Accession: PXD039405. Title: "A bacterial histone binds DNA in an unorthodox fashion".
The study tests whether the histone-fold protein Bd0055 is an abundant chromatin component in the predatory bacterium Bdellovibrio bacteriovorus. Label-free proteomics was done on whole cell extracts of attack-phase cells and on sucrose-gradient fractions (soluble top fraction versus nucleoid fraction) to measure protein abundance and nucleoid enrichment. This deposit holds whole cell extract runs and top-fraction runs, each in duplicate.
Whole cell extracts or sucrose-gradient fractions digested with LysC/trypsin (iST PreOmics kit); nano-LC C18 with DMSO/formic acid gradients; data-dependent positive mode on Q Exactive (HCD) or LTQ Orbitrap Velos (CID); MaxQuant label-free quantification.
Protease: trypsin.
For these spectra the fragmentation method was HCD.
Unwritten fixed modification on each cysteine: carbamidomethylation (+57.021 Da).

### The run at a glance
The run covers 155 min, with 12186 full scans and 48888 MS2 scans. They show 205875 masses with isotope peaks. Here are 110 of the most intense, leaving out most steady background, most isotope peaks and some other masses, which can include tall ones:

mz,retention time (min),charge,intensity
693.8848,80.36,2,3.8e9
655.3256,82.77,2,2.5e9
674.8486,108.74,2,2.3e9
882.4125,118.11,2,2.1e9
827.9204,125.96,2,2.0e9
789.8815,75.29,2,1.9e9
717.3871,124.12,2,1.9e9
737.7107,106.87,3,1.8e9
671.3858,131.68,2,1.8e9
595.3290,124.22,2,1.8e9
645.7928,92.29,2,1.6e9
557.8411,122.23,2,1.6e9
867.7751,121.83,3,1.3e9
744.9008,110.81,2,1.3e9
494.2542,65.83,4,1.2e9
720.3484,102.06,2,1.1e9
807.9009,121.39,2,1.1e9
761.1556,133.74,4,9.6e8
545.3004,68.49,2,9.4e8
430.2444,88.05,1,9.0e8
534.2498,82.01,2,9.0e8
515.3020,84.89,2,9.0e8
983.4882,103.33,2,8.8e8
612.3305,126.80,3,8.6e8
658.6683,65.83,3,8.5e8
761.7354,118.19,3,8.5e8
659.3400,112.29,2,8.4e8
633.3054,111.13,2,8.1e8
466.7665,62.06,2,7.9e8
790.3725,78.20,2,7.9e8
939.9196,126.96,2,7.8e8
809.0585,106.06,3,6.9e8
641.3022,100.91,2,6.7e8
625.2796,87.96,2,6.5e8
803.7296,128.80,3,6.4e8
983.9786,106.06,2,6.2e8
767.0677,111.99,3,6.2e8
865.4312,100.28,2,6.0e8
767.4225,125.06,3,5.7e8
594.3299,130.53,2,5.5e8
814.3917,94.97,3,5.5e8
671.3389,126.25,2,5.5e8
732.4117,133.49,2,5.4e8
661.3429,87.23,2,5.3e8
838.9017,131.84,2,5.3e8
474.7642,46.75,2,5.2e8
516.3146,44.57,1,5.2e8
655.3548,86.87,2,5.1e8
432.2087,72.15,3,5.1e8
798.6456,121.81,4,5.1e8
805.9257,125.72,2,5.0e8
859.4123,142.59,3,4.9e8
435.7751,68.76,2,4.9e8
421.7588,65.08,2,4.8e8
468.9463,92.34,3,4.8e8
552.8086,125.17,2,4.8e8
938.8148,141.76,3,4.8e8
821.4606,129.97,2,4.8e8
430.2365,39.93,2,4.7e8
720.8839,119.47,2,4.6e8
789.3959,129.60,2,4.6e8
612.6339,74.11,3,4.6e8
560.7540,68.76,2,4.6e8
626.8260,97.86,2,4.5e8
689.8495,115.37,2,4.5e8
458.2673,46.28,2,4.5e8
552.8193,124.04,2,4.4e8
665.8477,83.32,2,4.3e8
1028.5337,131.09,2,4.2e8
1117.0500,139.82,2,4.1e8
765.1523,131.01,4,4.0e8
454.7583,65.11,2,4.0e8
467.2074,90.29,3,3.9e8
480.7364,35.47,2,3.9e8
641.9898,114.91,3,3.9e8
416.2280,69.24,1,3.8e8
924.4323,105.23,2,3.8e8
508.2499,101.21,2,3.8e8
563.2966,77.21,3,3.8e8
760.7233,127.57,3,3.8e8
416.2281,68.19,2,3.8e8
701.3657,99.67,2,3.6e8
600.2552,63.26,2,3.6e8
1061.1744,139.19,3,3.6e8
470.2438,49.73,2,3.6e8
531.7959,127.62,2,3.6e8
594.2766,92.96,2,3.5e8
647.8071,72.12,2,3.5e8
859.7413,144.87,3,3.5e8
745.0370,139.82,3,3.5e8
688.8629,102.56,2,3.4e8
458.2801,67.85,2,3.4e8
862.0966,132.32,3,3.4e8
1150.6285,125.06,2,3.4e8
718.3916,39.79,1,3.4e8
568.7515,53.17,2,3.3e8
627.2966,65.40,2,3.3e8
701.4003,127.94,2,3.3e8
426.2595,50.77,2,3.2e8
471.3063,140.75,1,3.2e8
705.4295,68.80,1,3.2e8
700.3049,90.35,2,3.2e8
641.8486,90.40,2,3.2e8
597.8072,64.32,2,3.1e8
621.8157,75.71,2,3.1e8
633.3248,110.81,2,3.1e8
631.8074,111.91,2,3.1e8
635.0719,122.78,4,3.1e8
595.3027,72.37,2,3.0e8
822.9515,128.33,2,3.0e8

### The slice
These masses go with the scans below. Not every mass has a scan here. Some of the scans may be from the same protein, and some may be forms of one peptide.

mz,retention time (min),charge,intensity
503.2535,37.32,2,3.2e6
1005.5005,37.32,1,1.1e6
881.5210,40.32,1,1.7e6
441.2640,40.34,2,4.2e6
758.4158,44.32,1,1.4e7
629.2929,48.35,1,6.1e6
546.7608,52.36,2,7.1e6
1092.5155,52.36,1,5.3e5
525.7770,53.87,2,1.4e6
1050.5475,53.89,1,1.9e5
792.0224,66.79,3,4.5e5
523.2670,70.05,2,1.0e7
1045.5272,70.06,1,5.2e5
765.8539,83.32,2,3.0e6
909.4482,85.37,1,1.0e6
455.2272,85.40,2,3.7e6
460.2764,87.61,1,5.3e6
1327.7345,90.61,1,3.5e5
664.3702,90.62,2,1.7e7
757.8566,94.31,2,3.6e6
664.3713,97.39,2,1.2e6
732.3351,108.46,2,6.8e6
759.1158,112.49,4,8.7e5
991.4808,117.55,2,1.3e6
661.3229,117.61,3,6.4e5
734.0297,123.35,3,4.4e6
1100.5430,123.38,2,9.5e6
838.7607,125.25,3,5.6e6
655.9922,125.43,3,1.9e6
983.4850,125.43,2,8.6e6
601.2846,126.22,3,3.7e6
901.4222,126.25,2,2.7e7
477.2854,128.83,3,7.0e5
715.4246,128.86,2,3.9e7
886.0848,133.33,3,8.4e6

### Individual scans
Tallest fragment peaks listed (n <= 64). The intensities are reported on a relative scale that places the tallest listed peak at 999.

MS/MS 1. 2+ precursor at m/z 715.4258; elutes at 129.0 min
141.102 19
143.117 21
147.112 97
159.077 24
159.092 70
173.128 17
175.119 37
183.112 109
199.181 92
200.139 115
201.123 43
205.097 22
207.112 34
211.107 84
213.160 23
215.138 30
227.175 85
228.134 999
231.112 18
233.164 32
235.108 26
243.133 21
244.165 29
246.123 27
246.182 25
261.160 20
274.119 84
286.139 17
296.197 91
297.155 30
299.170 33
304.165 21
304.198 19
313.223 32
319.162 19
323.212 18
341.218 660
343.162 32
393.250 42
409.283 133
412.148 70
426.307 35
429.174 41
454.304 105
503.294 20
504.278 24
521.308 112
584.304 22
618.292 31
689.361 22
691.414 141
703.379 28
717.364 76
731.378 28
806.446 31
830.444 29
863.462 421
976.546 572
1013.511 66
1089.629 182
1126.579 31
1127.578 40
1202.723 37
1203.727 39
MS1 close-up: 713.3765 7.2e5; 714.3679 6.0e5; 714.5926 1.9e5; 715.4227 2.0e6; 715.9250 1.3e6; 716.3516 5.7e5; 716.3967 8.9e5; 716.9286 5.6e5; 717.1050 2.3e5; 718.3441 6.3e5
Best match: LNLIIGDGIQFVK
Confidence: near certain, 99%
Alternative assignments: none close
Source protein: S-adenosylmethionine decarboxylase proenzyme (speE, Q6MHD4)
Fragment matches:
ion	m/z
y1 +K	147.112
y2 +V	246.182
y3 +F	393.250
y4 +Q	521.308
y6 +GI	691.414
y7 +D	806.446
y8 +G	863.462
y9 +I	976.546
y10 +I	1089.629
y11 +L	1202.723
b2 +LN	228.134
b3 +L	341.218
b4 +I	454.304
y4-18	503.294
y4-17	504.278
b2-17	211.107
b3-18	323.212
a2	200.139
a3	313.223
a4	426.307
internal LI-28	199.181
internal LI	227.175
internal IGD	286.139
internal GIQ	299.170
internal IGDG	343.162
y11 M+1	1203.727

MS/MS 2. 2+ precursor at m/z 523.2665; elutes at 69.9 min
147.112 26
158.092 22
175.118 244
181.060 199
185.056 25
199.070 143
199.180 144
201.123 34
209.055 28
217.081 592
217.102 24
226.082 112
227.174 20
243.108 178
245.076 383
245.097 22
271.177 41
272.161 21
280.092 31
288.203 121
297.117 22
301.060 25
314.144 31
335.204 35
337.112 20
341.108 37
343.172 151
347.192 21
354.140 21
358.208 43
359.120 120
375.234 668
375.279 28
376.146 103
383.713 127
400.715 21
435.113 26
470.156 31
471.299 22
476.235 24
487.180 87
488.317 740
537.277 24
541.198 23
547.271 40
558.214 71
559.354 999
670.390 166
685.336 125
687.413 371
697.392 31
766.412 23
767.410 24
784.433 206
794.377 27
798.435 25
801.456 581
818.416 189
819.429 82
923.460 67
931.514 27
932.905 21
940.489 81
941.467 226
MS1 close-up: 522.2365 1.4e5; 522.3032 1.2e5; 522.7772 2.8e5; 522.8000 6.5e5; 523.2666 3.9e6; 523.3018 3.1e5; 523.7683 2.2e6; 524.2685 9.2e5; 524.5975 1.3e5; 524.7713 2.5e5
Best match: DENQALSLR
Confidence: near certain, 99%
Alternative assignments: none close
Source protein: S-adenosylmethionine decarboxylase proenzyme (speE, Q6MHD4)
Fragment matches:
ion	m/z
y1 +R	175.118
y2 +L	288.203
y3 +S	375.234
y4 +L	488.317
y5 +A	559.354
y6 +Q	687.413
y7 +N	801.456
b2 +DE	245.076
b3 +N	359.120
b4 +Q	487.180
b5 +A	558.214
y1-17	158.092
y2-17	271.177
y3-17	358.208
y6-17	670.390
y6-18^2+	335.204
y7-17	784.433
b3-18	341.108
a2	217.081
internal LS	201.123
internal NQ	243.108
internal ALS	272.161
internal NQA	314.144

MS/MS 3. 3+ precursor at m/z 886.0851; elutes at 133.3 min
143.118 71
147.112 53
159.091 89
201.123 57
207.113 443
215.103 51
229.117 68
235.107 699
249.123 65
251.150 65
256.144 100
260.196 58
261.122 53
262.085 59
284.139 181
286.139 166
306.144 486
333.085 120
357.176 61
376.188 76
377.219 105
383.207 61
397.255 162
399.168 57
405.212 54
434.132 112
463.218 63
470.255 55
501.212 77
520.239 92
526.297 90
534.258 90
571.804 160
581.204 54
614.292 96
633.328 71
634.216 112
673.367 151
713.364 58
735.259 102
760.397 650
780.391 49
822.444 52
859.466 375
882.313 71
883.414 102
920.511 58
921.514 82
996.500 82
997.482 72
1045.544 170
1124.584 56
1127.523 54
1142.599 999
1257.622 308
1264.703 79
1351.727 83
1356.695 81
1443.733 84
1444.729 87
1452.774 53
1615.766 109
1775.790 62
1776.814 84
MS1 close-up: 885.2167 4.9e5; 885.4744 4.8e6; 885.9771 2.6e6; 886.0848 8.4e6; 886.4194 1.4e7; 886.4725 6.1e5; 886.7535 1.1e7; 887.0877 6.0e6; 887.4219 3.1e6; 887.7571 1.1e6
Best match: YAAVDLFTCGDSVDPWVSFEHLK
Confidence: near certain, 99%
Alternative assignments: none close
Source protein: S-adenosylmethionine decarboxylase proenzyme (speE, Q6MHD4)
Fragment matches:
ion	m/z
y1 +K	147.112
y2 +L	260.196
y3 +H	397.255
y4 +E	526.297
y5 +F	673.367
y6 +S	760.397
y7 +V	859.466
y8 +W	1045.544
y9 +P	1142.599
y9^2+	571.804
y10 +D	1257.622
y11 +V	1356.695
y12 +S	1443.733
y14 +GD	1615.766
y15 +C	1775.790
b2 +YA	235.107
b3 +A	306.144
b4 +V	405.212
b5 +D	520.239
b6 +L	633.328
b7 +F	780.391
y9-18	1124.584
y12-18^2+	713.364
a2	207.113
a4	377.219
internal DL-28	201.123
internal VD	215.103
internal DL	229.117
internal FT	249.123
internal HL	251.150
internal PW-28	256.144
internal TC	262.085
internal PW	284.139
internal AVD	286.139
internal CGD	333.085
internal AAVD	357.176
internal DLF	376.188
internal PWV	383.207
internal DPW	399.168
internal TCGD	434.132
internal VSFE	463.218
internal SFEH	501.212
imm(W)	159.091
y12 M+1	1444.729

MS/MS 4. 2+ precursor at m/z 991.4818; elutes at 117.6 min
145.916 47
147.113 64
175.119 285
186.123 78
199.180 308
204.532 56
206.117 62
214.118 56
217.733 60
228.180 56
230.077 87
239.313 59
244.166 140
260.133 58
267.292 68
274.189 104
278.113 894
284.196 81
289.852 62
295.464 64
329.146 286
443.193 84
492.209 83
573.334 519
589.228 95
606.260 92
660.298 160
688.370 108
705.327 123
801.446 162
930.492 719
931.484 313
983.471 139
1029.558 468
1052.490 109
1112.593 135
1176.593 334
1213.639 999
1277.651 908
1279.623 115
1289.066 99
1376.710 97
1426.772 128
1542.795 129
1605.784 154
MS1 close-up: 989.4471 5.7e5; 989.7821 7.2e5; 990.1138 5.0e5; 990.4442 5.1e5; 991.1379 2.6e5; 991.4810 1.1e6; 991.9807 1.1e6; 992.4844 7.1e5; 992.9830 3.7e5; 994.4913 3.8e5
Best match: YNVDNVTM(ox)VEIDEAVVR
Confidence: near certain, 99%
Alternative assignments: none close
Source protein: S-adenosylmethionine decarboxylase proenzyme (speE, Q6MHD4)
Fragment matches:
ion	m/z
y1 +R	175.119
y2 +V	274.189
y5 +EAV	573.334
y6 +D	688.370
y7 +I	801.446
y8 +E	930.492
y9 +V	1029.558
y10 +M(ox)	1176.593
y11 +T	1277.651
y12 +V	1376.710
y14 +DN	1605.784
b2 +YN	278.113
b4 +VD	492.209
b5 +N	606.260
b6 +V	705.327
b9 +TM(ox)V	1052.490
y10-64	1112.593
y11-64	1213.639
b5-17	589.228
internal NV-28	186.123
internal NV	214.118
internal DN	230.077
internal NVD	329.146
internal NVDN	443.193

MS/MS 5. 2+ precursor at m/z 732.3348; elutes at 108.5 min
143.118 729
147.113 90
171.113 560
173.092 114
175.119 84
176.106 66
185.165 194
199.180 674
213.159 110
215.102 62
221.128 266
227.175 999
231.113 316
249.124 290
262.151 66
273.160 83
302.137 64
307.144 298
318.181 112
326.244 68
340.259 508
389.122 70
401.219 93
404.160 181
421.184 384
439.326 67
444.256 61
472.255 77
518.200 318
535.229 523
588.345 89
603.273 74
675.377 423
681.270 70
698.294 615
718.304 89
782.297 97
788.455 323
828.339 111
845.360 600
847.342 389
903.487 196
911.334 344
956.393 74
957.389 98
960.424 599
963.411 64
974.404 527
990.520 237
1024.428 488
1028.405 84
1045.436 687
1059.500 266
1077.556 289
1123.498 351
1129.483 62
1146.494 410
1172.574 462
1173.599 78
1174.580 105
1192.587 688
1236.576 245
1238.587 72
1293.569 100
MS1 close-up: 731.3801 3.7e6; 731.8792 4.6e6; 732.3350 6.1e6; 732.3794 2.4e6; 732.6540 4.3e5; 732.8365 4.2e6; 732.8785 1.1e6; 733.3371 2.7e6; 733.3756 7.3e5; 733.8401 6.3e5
Best match: GLFTAEFYNNCK
Confidence: near certain, 99%
Alternative assignments: none close
Source protein: S-adenosylmethionine decarboxylase proenzyme (speE, Q6MHD4)
Fragment matches:
ion	m/z
y1 +K	147.113
y2 +C	307.144
y3 +N	421.184
y4 +N	535.229
y5 +Y	698.294
y6 +F	845.360
y7 +E	974.404
y8 +A	1045.436
y9 +T	1146.494
b2 +GL	171.113
b3 +F	318.181
y3-17	404.160
y4-17	518.200
y5-17	681.270
y6-17	828.339
y7-18	956.393
y8-17	1028.405
b4-18	401.219
b5-18	472.255
a2	143.118
internal TA	173.092
internal FT-28	221.128
internal FT-18	231.113
internal FT	249.124
internal TAE	302.137
internal NNC	389.122
Further peaks fit a co-eluting peptide: GLVDSSDLSLNVSR (2+, m/z 731.38): y1 175.119, y2 262.151, y5 588.345, y6 675.377, y8 903.487, y9 990.520, y10 1077.556, y11 1192.587

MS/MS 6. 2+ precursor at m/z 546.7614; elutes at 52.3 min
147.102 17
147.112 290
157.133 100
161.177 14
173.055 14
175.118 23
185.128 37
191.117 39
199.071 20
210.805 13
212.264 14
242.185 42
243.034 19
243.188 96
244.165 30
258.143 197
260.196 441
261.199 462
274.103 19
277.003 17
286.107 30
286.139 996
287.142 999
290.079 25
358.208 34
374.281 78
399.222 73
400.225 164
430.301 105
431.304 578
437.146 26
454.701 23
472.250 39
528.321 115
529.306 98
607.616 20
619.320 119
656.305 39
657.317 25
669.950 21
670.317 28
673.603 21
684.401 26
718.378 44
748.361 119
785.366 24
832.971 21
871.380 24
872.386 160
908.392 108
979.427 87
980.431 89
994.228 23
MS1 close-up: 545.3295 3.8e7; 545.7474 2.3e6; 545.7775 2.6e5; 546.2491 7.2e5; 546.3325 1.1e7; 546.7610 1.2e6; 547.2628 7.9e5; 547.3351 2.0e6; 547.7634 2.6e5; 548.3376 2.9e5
Best match: IACEFNNPK
Confidence: near certain, 99%
Alternative assignments: none close
Source protein: S-adenosylmethionine decarboxylase proenzyme (speE, Q6MHD4)
Fragment matches:
ion	m/z
y1 +K	147.112
y2 +P	244.165
y3 +N	358.208
y4 +N	472.250
y5 +F	619.320
y6 +E	748.361
y7 +C	908.392
y7^2+	454.701
y8 +A	979.427
b2 +IA	185.128
a2	157.133
y8 M+1	980.431

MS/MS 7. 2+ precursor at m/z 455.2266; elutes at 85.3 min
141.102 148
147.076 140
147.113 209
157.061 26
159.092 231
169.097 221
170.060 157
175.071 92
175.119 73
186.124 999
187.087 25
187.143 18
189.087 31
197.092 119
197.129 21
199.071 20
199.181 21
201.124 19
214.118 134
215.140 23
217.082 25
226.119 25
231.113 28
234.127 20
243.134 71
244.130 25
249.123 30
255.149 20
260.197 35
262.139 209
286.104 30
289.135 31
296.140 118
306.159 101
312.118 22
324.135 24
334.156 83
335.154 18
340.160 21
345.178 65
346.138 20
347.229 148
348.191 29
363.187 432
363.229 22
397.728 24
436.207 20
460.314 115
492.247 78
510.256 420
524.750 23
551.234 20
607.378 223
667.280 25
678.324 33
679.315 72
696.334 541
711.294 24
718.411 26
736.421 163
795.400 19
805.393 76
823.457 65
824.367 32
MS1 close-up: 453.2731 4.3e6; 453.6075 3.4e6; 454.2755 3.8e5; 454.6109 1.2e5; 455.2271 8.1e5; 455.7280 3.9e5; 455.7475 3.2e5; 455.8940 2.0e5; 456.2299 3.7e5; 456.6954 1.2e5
Best match: NVWFTDK
Confidence: near certain, 99%
Alternative assignments: none close
Source protein: S-adenosylmethionine decarboxylase proenzyme (speE, Q6MHD4)
Fragment matches:
ion	m/z
y1 +K	147.113
y2 +D	262.139
y3 +T	363.187
y4 +F	510.256
y5 +W	696.334
y6 +V	795.400
b2 +NV	214.118
y2-18	244.130
y3-18	345.178
y4-18	492.247
y5-18	678.324
y5-17^2+	340.160
b2-17	197.092
a2	186.124
internal TD-28	189.087
internal TD-18	199.071
internal TD	217.082
internal FT-18	231.113
internal FT	249.123
internal WF-28	306.159
internal WF	334.156
imm(W)	159.092
Further peaks fit a co-eluting peptide: SSEFLSLK (2+, m/z 455.74): b2 175.071, y2 260.197, y3 347.229, y4 460.314, y5 607.378, y6 736.421, y7 823.457

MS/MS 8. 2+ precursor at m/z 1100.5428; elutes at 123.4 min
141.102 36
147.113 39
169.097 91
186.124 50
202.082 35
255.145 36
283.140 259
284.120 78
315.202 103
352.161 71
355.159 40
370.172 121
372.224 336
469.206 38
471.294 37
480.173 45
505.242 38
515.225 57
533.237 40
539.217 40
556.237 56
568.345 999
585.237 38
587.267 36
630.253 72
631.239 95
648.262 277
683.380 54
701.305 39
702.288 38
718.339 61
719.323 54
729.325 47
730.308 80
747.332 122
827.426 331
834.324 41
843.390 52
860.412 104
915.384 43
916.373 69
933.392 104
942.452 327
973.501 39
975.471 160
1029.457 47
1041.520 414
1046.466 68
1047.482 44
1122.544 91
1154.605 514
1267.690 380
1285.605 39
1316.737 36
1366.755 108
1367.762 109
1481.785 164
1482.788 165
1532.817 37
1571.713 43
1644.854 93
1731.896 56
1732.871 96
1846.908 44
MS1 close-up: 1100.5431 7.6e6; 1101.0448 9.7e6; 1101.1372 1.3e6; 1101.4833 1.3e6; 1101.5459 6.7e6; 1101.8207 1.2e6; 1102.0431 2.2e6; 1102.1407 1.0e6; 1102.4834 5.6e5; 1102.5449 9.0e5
Best match: DAPANSYDVIIVDGSDPVGPAK
Confidence: very likely, 95%
Alternative assignments: none close
Source protein: S-adenosylmethionine decarboxylase proenzyme (speE, Q6MHD4)
Fragment matches:
ion	m/z
y1 +K	147.113
y3 +PA	315.202
y4 +G	372.224
y5 +V	471.294
y6 +P	568.345
y9 +GSD	827.426
y10 +D	942.452
y11 +V	1041.520
y12 +I	1154.605
y13 +I	1267.690
y14 +V	1366.755
y15 +D	1481.785
y16 +Y	1644.854
y17 +S	1731.896
b3 +DAP	284.120
b4 +A	355.159
b5 +N	469.206
b6 +S	556.237
b8 +YD	834.324
b9 +V	933.392
b9-18	915.384
b9-17	916.373
b10-17	1029.457
internal AP-28	141.102
internal AP	169.097
internal NS	202.082
internal PAN	283.140
internal PANS	370.172
internal NSYD	480.173
internal PANSY	533.237
internal PANSYD	648.262
y14 M+1	1367.762
y15 M+1	1482.788

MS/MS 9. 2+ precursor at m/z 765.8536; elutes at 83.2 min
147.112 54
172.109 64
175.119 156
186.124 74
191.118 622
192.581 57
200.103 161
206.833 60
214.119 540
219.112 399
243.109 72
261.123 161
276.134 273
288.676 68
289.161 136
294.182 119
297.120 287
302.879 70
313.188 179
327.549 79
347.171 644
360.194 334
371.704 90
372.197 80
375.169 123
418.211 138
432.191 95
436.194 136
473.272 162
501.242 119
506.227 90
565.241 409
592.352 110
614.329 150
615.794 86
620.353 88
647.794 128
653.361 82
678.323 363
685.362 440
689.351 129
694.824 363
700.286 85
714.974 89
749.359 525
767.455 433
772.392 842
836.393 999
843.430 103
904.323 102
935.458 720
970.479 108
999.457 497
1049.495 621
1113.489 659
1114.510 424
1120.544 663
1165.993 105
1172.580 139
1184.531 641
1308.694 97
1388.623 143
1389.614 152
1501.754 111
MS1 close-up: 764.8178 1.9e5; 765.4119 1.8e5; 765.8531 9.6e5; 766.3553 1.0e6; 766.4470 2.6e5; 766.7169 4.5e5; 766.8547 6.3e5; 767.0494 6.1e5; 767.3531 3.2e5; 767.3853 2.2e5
Best match: AFQANYSALEM(ox)NR
Confidence: likely, 70%
Alternative assignments: AFQANYSAIEM(ox)NR [long shot, 25%]
Source protein: S-adenosylmethionine decarboxylase proenzyme (speE, Q6MHD4)
Fragment matches for the leading candidate:
ion	m/z
y1 +R	175.119
y2 +N	289.161
y3 +M(ox)	436.194
y4 +E	565.241
y5 +L	678.323
y6 +A	749.359
y7 +S	836.393
y8 +Y	999.457
y9 +N	1113.489
y10 +A	1184.531
b2 +AF	219.112
b3 +Q	347.171
b4 +A	418.211
y3-64	372.197
y4-64	501.242
y5-64	614.329
y6-64	685.362
y7-64	772.392
y8-64	935.458
y9-64	1049.495
y10-64	1120.544
y11-18^2+	647.794
a2	191.118

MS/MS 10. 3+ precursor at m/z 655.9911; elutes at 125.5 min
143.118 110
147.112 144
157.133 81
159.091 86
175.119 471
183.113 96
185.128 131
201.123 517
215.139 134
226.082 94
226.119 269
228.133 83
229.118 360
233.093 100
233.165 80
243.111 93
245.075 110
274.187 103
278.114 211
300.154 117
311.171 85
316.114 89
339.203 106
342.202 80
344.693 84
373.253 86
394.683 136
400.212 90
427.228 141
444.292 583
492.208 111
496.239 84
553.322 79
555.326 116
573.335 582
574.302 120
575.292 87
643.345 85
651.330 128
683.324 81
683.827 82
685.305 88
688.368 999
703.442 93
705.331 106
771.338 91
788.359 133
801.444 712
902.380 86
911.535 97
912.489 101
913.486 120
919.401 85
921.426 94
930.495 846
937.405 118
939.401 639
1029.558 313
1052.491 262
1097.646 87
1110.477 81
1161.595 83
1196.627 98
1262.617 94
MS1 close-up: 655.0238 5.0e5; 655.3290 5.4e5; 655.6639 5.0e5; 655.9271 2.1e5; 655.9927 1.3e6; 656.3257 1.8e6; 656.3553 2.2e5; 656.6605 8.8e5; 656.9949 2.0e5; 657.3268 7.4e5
Relative to scan 4, the neutral mass is about 16.00 Da lighter. Recurring here: that scan's b6, y1, y2, y5, y6, y7, y8 and y9.
Best match: YNVDNVTMVEIDEAVVR
Confidence: near certain, 99%
Alternative assignments: none close
Source protein: S-adenosylmethionine decarboxylase proenzyme (speE, Q6MHD4)
Fragment matches:
ion	m/z
y1 +R	175.119
y2 +V	274.187
y3 +V	373.253
y4 +A	444.292
y5 +E	573.335
y6 +D	688.368
y7 +I	801.444
y8 +E	930.495
y9 +V	1029.558
b2 +YN	278.114
b4 +VD	492.208
b6 +NV	705.331
b8 +TM	937.405
y5-18	555.326
y8-18	912.489
b7-18	788.359
b8-18	919.401
internal VT-18	183.113
internal VT	201.123
internal VE	229.118
internal TM	233.093
internal DE	245.075
internal EAV	300.154
internal DEA	316.114
internal VEI	342.202

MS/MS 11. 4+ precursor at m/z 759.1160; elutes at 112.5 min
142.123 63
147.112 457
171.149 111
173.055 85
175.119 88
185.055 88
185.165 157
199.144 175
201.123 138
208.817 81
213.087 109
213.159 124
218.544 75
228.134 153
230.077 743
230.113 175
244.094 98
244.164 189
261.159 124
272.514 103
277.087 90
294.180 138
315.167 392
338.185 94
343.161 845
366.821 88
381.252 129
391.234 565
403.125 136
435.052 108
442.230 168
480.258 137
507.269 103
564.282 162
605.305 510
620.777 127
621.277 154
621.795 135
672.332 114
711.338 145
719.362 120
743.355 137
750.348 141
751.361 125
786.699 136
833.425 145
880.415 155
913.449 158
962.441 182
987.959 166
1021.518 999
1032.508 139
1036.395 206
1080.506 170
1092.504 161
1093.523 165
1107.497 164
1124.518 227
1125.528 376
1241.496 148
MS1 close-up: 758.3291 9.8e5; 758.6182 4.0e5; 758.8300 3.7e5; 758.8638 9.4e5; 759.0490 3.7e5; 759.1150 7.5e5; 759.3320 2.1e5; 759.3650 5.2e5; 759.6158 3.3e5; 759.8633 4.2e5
Best match: DGGLVITQGESPM(ox)FHEGTFVELNHCLK as its M+2 isotope
Confidence: very likely, 90%
Alternative assignments: none close
Source protein: S-adenosylmethionine decarboxylase proenzyme (speE, Q6MHD4)
Fragment matches:
ion	m/z
y1 +K	147.112
y7	913.449
y8^3+ +V	338.185
y16^2+	987.959
b2 +DG	173.055
b3 +G	230.077
b4 +L	343.161
b5 +V	442.230
b21^2+	1124.518
b26^3+	962.441
a4	315.167
internal GGL	228.134

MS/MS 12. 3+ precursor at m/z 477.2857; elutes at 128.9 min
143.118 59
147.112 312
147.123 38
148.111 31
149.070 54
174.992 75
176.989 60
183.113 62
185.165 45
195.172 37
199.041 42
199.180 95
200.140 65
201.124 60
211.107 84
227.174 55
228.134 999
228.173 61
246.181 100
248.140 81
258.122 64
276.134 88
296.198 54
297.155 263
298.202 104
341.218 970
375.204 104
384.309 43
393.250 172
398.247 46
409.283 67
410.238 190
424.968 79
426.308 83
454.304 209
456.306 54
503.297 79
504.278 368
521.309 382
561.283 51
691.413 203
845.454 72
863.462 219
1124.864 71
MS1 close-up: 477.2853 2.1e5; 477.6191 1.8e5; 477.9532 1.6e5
The same neutral mass as scan 1, in a different charge state and at about the same time. Recurring here: scan 1's b3, b4, y1, y2, y3, y4, y6 and y8.
Best match: LNLIIGDGIQFVK
Confidence: near certain, 99%
Alternative assignments: none close
Source protein: S-adenosylmethionine decarboxylase proenzyme (speE, Q6MHD4)
Fragment matches:
ion	m/z
y1 +K	147.112
y2 +V	246.181
y3 +F	393.250
y4 +Q	521.309
y6 +GI	691.413
y8 +GD	863.462
b2 +LN	228.134
b3 +L	341.218
b4 +I	454.304
y2-18	228.173
y4-18	503.297
y4-17	504.278
y8-18	845.454
b2-17	211.107
a2	200.140
a4	426.308
internal LI-28	199.180
internal LI	227.174
internal QF-28	248.140
internal QF	276.134
internal QFV	375.204

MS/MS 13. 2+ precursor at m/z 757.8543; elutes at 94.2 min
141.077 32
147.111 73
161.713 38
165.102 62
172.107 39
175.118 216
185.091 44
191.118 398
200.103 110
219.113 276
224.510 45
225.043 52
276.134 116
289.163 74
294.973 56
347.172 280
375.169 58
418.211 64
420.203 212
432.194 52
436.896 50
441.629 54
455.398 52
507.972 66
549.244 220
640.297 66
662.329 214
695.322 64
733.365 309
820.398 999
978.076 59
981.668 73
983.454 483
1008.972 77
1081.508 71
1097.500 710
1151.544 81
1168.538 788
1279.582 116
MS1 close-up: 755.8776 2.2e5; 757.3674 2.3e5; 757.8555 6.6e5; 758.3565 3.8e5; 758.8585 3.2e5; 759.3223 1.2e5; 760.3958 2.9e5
Best match: AFQANYSALEMNR
Confidence: likely, 70%
Alternative assignments: AFQANYSAIEMNR [long shot, 25%]
Source protein: S-adenosylmethionine decarboxylase proenzyme (speE, Q6MHD4)
Fragment matches for the leading candidate:
ion	m/z
y1 +R	175.118
y2 +N	289.163
y3 +M	420.203
y4 +E	549.244
y5 +L	662.329
y6 +A	733.365
y7 +S	820.398
y8 +Y	983.454
y9 +N	1097.500
y10 +A	1168.538
b2 +AF	219.113
b3 +Q	347.172
b4 +A	418.211
b6 +NY	695.322
y11-17	1279.582
y11-17^2+	640.297
a2	191.118
internal QA-28	172.107
internal QA	200.103
internal FQ	276.134

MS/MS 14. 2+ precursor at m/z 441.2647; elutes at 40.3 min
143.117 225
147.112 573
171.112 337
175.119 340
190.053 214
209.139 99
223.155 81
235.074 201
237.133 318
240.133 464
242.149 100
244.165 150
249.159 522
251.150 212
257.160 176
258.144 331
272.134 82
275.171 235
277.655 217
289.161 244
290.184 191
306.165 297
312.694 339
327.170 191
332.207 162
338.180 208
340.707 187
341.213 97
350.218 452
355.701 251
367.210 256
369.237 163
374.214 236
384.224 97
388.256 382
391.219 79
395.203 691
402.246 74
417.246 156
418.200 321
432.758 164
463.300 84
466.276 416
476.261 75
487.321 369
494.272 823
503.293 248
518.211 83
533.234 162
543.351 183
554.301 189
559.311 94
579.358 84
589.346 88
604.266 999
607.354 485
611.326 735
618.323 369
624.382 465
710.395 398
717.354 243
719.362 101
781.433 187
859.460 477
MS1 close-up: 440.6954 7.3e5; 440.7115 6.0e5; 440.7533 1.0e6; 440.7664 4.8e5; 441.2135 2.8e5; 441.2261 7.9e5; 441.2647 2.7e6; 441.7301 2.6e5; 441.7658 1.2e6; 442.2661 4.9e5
Best match: GSLHVIQK
Confidence: near certain, 99%
Alternative assignments: none close
Source protein: S-adenosylmethionine decarboxylase proenzyme (speE, Q6MHD4)
Fragment matches:
ion	m/z
y1 +K	147.112
y2 +Q	275.171
y3 +I	388.256
y4 +V	487.321
y4^2+	244.165
y5 +H	624.382
y5^2+	312.694
y6^2+ +L	369.237
b3 +GSL	258.144
b4 +H	395.203
b5 +V	494.272
b6 +I	607.354
y2-18	257.160
b3-18	240.133
b5-18	476.261
b6-18	589.346
a4	367.210
a5	466.276
a6	579.358
internal SLH	338.180
internal LHV	350.218
internal LHVI	463.300
Further peaks fit a co-eluting peptide: VAVGHIER (2+, m/z 440.75): b2 171.112, y1 175.119, y3 417.246, y4 554.301, y5 611.326, y6 710.395, y7 781.433

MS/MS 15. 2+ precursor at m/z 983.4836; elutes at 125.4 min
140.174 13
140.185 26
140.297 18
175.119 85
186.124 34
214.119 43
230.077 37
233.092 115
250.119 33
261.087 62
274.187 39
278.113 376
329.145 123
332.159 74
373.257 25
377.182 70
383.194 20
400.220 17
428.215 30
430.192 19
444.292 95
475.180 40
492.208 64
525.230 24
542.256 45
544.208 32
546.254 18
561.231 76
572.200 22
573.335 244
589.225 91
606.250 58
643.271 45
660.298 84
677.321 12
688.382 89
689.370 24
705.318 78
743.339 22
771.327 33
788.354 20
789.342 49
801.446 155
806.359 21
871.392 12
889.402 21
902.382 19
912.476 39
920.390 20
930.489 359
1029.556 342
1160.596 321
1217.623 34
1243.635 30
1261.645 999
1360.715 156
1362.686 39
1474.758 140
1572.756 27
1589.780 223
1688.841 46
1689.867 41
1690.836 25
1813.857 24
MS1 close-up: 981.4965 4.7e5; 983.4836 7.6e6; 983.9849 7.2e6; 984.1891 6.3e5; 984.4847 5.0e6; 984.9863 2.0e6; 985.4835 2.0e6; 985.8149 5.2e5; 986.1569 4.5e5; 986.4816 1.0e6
Same neutral mass as scan 10, at another charge and at about the same time. Recurring here: that scan's y1, y2, y3, y4, y5, y7, y8 and y9.
Best match: YNVDNVTMVEIDEAVVR
Confidence: near certain, 99%
Alternative assignments: none close
Source protein: S-adenosylmethionine decarboxylase proenzyme (speE, Q6MHD4)
Fragment matches:
ion	m/z
y1 +R	175.119
y2 +V	274.187
y3 +V	373.257
y4 +A	444.292
y5 +E	573.335
y7 +ID	801.446
y8 +E	930.489
y9 +V	1029.556
y10 +M	1160.596
y11 +T	1261.645
y12 +V	1360.715
y13 +N	1474.758
y14 +D	1589.780
y15 +V	1688.841
b2 +YN	278.113
b3 +V	377.182
b4 +D	492.208
b5 +N	606.250
b6 +V	705.318
y8-18	912.476
y11-18	1243.635
y14-17	1572.756
b2-17	261.087
b4-17	475.180
b5-17	589.225
b7-18	788.354
b7-17	789.342
a2	250.119
a6	677.321
internal NV-28	186.124
internal NV	214.119
internal DN	230.077
internal NVD	329.145
internal VDNV	428.215
internal DNVT	430.192

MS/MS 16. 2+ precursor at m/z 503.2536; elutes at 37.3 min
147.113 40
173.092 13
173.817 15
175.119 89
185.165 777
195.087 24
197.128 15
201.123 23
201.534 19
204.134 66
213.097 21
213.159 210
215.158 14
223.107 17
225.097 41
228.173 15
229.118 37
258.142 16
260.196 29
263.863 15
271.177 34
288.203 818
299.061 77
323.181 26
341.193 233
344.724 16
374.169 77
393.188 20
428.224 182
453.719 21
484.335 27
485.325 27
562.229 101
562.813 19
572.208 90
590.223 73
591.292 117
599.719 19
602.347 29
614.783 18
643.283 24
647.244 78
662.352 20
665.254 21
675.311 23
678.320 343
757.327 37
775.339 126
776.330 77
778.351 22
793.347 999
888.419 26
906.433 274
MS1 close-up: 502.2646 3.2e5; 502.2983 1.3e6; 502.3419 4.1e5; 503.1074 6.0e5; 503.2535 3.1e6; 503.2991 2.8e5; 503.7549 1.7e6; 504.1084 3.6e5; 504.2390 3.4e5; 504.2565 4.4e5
Best match: VLDSYSHGK
Confidence: near certain, 99%
Alternative assignments: none close
Source protein: S-adenosylmethionine decarboxylase proenzyme (speE, Q6MHD4)
Fragment matches:
ion	m/z
y1 +K	147.113
y2 +G	204.134
y3 +H	341.193
y4 +S	428.224
y5 +Y	591.292
y6 +S	678.320
y7 +D	793.347
y8 +L	906.433
y8^2+	453.719
b2 +VL	213.159
y3-18	323.181
y7-18	775.339
y8-18	888.419
a2	185.165
internal HG	195.087
internal LD-28	201.123
internal SH	225.097
internal LD	229.118

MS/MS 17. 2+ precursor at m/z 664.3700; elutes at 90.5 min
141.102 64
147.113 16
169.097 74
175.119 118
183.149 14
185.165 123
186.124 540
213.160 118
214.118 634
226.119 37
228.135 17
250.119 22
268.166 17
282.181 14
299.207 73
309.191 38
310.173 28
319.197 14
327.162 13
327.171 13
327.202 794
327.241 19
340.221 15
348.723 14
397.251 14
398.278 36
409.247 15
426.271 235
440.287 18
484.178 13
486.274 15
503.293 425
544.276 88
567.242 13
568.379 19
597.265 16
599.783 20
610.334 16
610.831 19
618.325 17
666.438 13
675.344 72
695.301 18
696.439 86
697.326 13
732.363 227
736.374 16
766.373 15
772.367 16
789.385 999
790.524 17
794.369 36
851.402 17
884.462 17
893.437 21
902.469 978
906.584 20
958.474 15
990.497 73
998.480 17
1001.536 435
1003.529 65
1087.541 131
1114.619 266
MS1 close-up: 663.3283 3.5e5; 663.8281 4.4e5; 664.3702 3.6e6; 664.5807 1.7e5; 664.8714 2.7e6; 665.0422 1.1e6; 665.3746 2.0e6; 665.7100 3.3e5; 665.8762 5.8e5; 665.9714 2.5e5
Best match: NVLVIGGGDGGTIR
Confidence: near certain, 99%
Alternative assignments: none close
Source protein: S-adenosylmethionine decarboxylase proenzyme (speE, Q6MHD4)
Fragment matches:
ion	m/z
y1 +R	175.119
y5	503.293
y6 +D	618.325
y7 +G	675.344
y8 +G	732.363
y9 +G	789.385
y10 +I	902.469
y11 +V	1001.536
y12 +L	1114.619
b2 +NV	214.118
b3 +L	327.202
b4 +V	426.271
y10-18	884.462
b3-18	309.191
b3-17	310.173
b4-17	409.247
a2	186.124
a3	299.207
a4	398.278
internal VL-28	185.165
internal VL	213.160
internal IGG	228.135

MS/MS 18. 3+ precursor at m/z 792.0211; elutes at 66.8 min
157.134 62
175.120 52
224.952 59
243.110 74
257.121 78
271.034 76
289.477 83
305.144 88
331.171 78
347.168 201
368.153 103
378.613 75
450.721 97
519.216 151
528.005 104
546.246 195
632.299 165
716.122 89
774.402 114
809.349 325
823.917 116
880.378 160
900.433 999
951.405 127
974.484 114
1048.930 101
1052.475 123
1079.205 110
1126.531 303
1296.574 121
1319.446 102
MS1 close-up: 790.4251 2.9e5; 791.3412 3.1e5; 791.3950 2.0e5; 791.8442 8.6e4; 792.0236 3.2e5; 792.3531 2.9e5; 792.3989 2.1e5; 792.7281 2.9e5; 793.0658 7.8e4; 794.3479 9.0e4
Best match: no confident match

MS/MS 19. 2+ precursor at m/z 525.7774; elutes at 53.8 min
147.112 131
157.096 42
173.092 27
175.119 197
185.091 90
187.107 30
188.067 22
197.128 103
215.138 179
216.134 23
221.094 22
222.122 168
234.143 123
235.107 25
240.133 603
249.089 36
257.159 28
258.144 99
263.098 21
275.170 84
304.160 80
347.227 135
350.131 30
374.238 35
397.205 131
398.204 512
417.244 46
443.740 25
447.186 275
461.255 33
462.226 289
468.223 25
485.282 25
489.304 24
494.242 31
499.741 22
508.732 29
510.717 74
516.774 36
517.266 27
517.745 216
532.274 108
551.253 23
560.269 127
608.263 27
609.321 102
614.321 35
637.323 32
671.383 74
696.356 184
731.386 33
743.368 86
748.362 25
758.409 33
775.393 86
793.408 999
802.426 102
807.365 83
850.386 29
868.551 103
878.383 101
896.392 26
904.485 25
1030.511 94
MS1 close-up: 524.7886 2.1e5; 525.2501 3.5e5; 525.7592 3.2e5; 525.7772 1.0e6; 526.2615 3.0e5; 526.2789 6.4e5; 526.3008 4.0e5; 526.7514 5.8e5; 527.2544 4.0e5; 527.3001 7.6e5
Best match: EKPSFDLSK
Confidence: near certain, 99%
Alternative assignments: none close
Source protein: S-adenosylmethionine decarboxylase proenzyme (speE, Q6MHD4)
Fragment matches:
ion	m/z
y1 +K	147.112
y2 +S	234.143
y3 +L	347.227
y5 +FD	609.321
y6 +S	696.356
y7 +P	793.408
y7^2+	397.205
y8^2+ +K	461.255
b2 +EK	258.144
y2-18	216.134
y7-18	775.393
y8-17	904.485
b2-18	240.133
parent-18^2+	516.774
parent-17^2+	517.266
internal PS-28	157.096
internal PS	185.091
internal SF	235.107
internal SFD	350.131
internal PSFD	447.186
internal PSFDL	560.269

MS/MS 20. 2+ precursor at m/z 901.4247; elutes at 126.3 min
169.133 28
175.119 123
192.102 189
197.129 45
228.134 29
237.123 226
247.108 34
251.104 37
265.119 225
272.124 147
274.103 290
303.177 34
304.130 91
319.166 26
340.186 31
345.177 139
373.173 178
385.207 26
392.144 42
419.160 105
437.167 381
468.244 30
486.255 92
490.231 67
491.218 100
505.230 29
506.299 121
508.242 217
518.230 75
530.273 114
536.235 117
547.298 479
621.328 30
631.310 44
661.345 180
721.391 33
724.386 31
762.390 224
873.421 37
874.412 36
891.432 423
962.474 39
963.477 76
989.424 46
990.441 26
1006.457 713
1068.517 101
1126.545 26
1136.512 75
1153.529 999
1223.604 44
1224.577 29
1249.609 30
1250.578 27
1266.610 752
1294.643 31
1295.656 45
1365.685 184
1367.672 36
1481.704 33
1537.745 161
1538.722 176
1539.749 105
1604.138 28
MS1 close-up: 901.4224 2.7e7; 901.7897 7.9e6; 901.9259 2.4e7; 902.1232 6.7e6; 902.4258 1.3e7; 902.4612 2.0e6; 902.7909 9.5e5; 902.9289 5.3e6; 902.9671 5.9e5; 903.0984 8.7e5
Best match: YTGDVLFDETNPFQR
Confidence: near certain, 99%
Alternative assignments: none close
Source protein: S-adenosylmethionine decarboxylase proenzyme (speE, Q6MHD4)
Fragment matches:
ion	m/z
y1 +R	175.119
y2 +Q	303.177
y4 +PF	547.298
y5 +N	661.345
y6 +T	762.390
y7 +E	891.432
y8 +D	1006.457
y9 +F	1153.529
y10 +L	1266.610
y11 +V	1365.685
b2 +YT	265.119
b4 +GD	437.167
b5 +V	536.235
y4-17	530.273
y7-18	873.421
y7-17	874.412
y8-17	989.424
b2-18	247.108
b3-18	304.130
b4-18	419.160
b5-18	518.230
b6-18	631.310
a2	237.123
a5	508.242
internal GDV	272.124
internal TGD	274.103
internal TGDV	373.173
internal GDVL	385.207
internal FDE	392.144
internal LFDE	505.230
Further peaks fit a co-eluting peptide: VPLEDGISQEINLANFSTMHPVYK (3+, m/z 901.45): b2 197.129, y4 506.299, b7 724.386, y8 962.474, b10 1068.517, b12 1295.656

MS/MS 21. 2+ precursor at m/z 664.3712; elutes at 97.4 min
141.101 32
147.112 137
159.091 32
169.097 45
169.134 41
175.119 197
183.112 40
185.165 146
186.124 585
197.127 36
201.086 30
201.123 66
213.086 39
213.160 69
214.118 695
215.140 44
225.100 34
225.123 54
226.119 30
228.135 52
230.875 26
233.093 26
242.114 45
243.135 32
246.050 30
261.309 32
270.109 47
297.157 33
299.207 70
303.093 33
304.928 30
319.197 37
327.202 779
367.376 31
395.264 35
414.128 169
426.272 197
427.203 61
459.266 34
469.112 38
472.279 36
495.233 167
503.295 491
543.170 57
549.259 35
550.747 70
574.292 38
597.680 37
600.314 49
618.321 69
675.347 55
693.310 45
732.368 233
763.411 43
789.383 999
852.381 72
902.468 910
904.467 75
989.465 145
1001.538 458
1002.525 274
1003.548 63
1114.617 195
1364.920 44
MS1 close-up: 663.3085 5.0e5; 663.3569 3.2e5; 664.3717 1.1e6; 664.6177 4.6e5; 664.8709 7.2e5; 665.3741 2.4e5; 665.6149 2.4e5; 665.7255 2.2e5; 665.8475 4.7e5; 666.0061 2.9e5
The same precursor as scan 17, but 7 min later. Recurring here: that scan's y5, y6, y7, y8, y9, y10, y11 and y12.
Best match: NVLVIGGGDGGTIR
Confidence: near certain, 99%
Alternative assignments: none close
Source protein: S-adenosylmethionine decarboxylase proenzyme (speE, Q6MHD4)
Fragment matches:
ion	m/z
y1 +R	175.119
y5	503.295
y6 +D	618.321
y7 +G	675.347
y8 +G	732.368
y9 +G	789.383
y10 +I	902.468
y11 +V	1001.538
y12 +L	1114.617
b2 +NV	214.118
b3 +L	327.202
b4 +V	426.272
y6-18	600.314
a2	186.124
a3	299.207
internal VL-28	185.165
internal TI-18	197.127
internal VL	213.160
internal TI	215.140
internal IGG	228.135

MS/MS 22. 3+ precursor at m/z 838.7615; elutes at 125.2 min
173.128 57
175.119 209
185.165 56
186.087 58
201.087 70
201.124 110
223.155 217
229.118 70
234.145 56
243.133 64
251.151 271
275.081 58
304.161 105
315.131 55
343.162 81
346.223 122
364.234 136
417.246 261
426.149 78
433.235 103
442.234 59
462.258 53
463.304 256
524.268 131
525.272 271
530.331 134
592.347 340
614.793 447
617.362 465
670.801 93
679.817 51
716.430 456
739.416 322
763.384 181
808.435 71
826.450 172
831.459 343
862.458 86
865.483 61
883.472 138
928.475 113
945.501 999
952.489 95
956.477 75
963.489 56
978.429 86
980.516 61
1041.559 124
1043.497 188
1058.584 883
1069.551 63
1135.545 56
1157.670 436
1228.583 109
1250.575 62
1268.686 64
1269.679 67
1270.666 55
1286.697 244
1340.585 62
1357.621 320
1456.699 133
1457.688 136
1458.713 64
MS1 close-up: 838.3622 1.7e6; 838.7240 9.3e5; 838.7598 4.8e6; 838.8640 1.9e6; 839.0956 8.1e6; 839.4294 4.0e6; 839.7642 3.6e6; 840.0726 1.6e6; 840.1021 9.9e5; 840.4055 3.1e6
Best match: HILVEFSGCNAEVLNDVSIIER
Confidence: near certain, 99%
Alternative assignments: none close
Source protein: S-adenosylmethionine decarboxylase proenzyme (speE, Q6MHD4)
Fragment matches:
ion	m/z
y1 +R	175.119
y2 +E	304.161
y3 +I	417.246
y4 +I	530.331
y5 +S	617.362
y6 +V	716.430
y7 +D	831.459
y8 +N	945.501
y9 +L	1058.584
y11 +EV	1286.697
b2 +HI	251.151
b3 +L	364.234
b4 +V	463.304
b5 +E	592.347
b6 +F	739.416
b7 +S	826.450
b8 +G	883.472
b8^2+	442.234
b9 +C	1043.497
b11 +NA	1228.583
b11^2+	614.793
b12 +E	1357.621
b13 +V	1456.699
y8-17	928.475
y9-17	1041.559
y11-18	1268.686
y11-17	1269.679
b3-18	346.223
b7-18	808.435
b8-18^2+	433.235
b12-17	1340.585
b12-17^2+	670.801
a2	223.155
internal SI-28	173.128
internal NA	186.087
internal AE	201.087
internal SI	201.124
internal VE	229.118
internal IE	243.133
internal CN	275.081
internal NAE	315.131
internal LND	343.162

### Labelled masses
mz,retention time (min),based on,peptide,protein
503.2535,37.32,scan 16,VLDSYSHGK,speE
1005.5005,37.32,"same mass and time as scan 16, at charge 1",VLDSYSHGK,speE
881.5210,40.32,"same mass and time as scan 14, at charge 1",GSLHVIQK,speE
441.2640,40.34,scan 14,GSLHVIQK,speE
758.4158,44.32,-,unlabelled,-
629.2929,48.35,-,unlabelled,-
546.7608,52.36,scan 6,IACEFNNPK,speE
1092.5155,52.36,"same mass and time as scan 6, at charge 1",IACEFNNPK,speE
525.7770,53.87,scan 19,EKPSFDLSK,speE
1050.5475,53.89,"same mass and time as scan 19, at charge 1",EKPSFDLSK,speE
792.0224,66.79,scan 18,unlabelled,-
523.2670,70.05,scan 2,DENQALSLR,speE
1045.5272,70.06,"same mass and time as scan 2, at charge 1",DENQALSLR,speE
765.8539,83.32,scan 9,AFQANYSALEM(ox)NR (I or L uncertain),speE
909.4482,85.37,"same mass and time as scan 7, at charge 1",NVWFTDK,speE
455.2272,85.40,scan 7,NVWFTDK,speE
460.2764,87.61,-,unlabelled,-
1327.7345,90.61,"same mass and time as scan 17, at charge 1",NVLVIGGGDGGTIR,speE
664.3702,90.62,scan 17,NVLVIGGGDGGTIR,speE
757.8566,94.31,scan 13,AFQANYSALEMNR (I or L uncertain),speE
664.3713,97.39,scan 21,NVLVIGGGDGGTIR,speE
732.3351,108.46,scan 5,GLFTAEFYNNCK,speE
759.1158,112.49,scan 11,DGGLVITQGESPM(ox)FHEGTFVELNHCLK as its M+2 isotope,speE
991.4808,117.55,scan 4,YNVDNVTM(ox)VEIDEAVVR,speE
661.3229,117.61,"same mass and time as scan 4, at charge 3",YNVDNVTM(ox)VEIDEAVVR,speE
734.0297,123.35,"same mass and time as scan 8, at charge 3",DAPANSYDVIIVDGSDPVGPAK,speE
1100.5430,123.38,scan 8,DAPANSYDVIIVDGSDPVGPAK,speE
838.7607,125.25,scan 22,HILVEFSGCNAEVLNDVSIIER,speE
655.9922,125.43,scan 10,YNVDNVTMVEIDEAVVR,speE
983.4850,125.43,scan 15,YNVDNVTMVEIDEAVVR,speE
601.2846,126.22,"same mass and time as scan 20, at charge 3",YTGDVLFDETNPFQR,speE
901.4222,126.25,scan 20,YTGDVLFDETNPFQR,speE
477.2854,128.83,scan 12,LNLIIGDGIQFVK,speE
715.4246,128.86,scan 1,LNLIIGDGIQFVK,speE
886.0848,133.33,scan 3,YAAVDLFTCGDSVDPWVSFEHLK,speE

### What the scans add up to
- Scans 1, 2, 3, 4, 5, 6, 7, 8, 9, 10, 11, 12, 13, 14, 15, 16, 17, 19, 20, 21 and 22: 16 peptides of S-adenosylmethionine decarboxylase proenzyme (speE, Q6MHD4). These scans cover residues 7-28, 75-97, 99-119, 129-137, 144-174, 177-185, 220-233, 238-254, 263-318 and 323-349 of its 428 residues.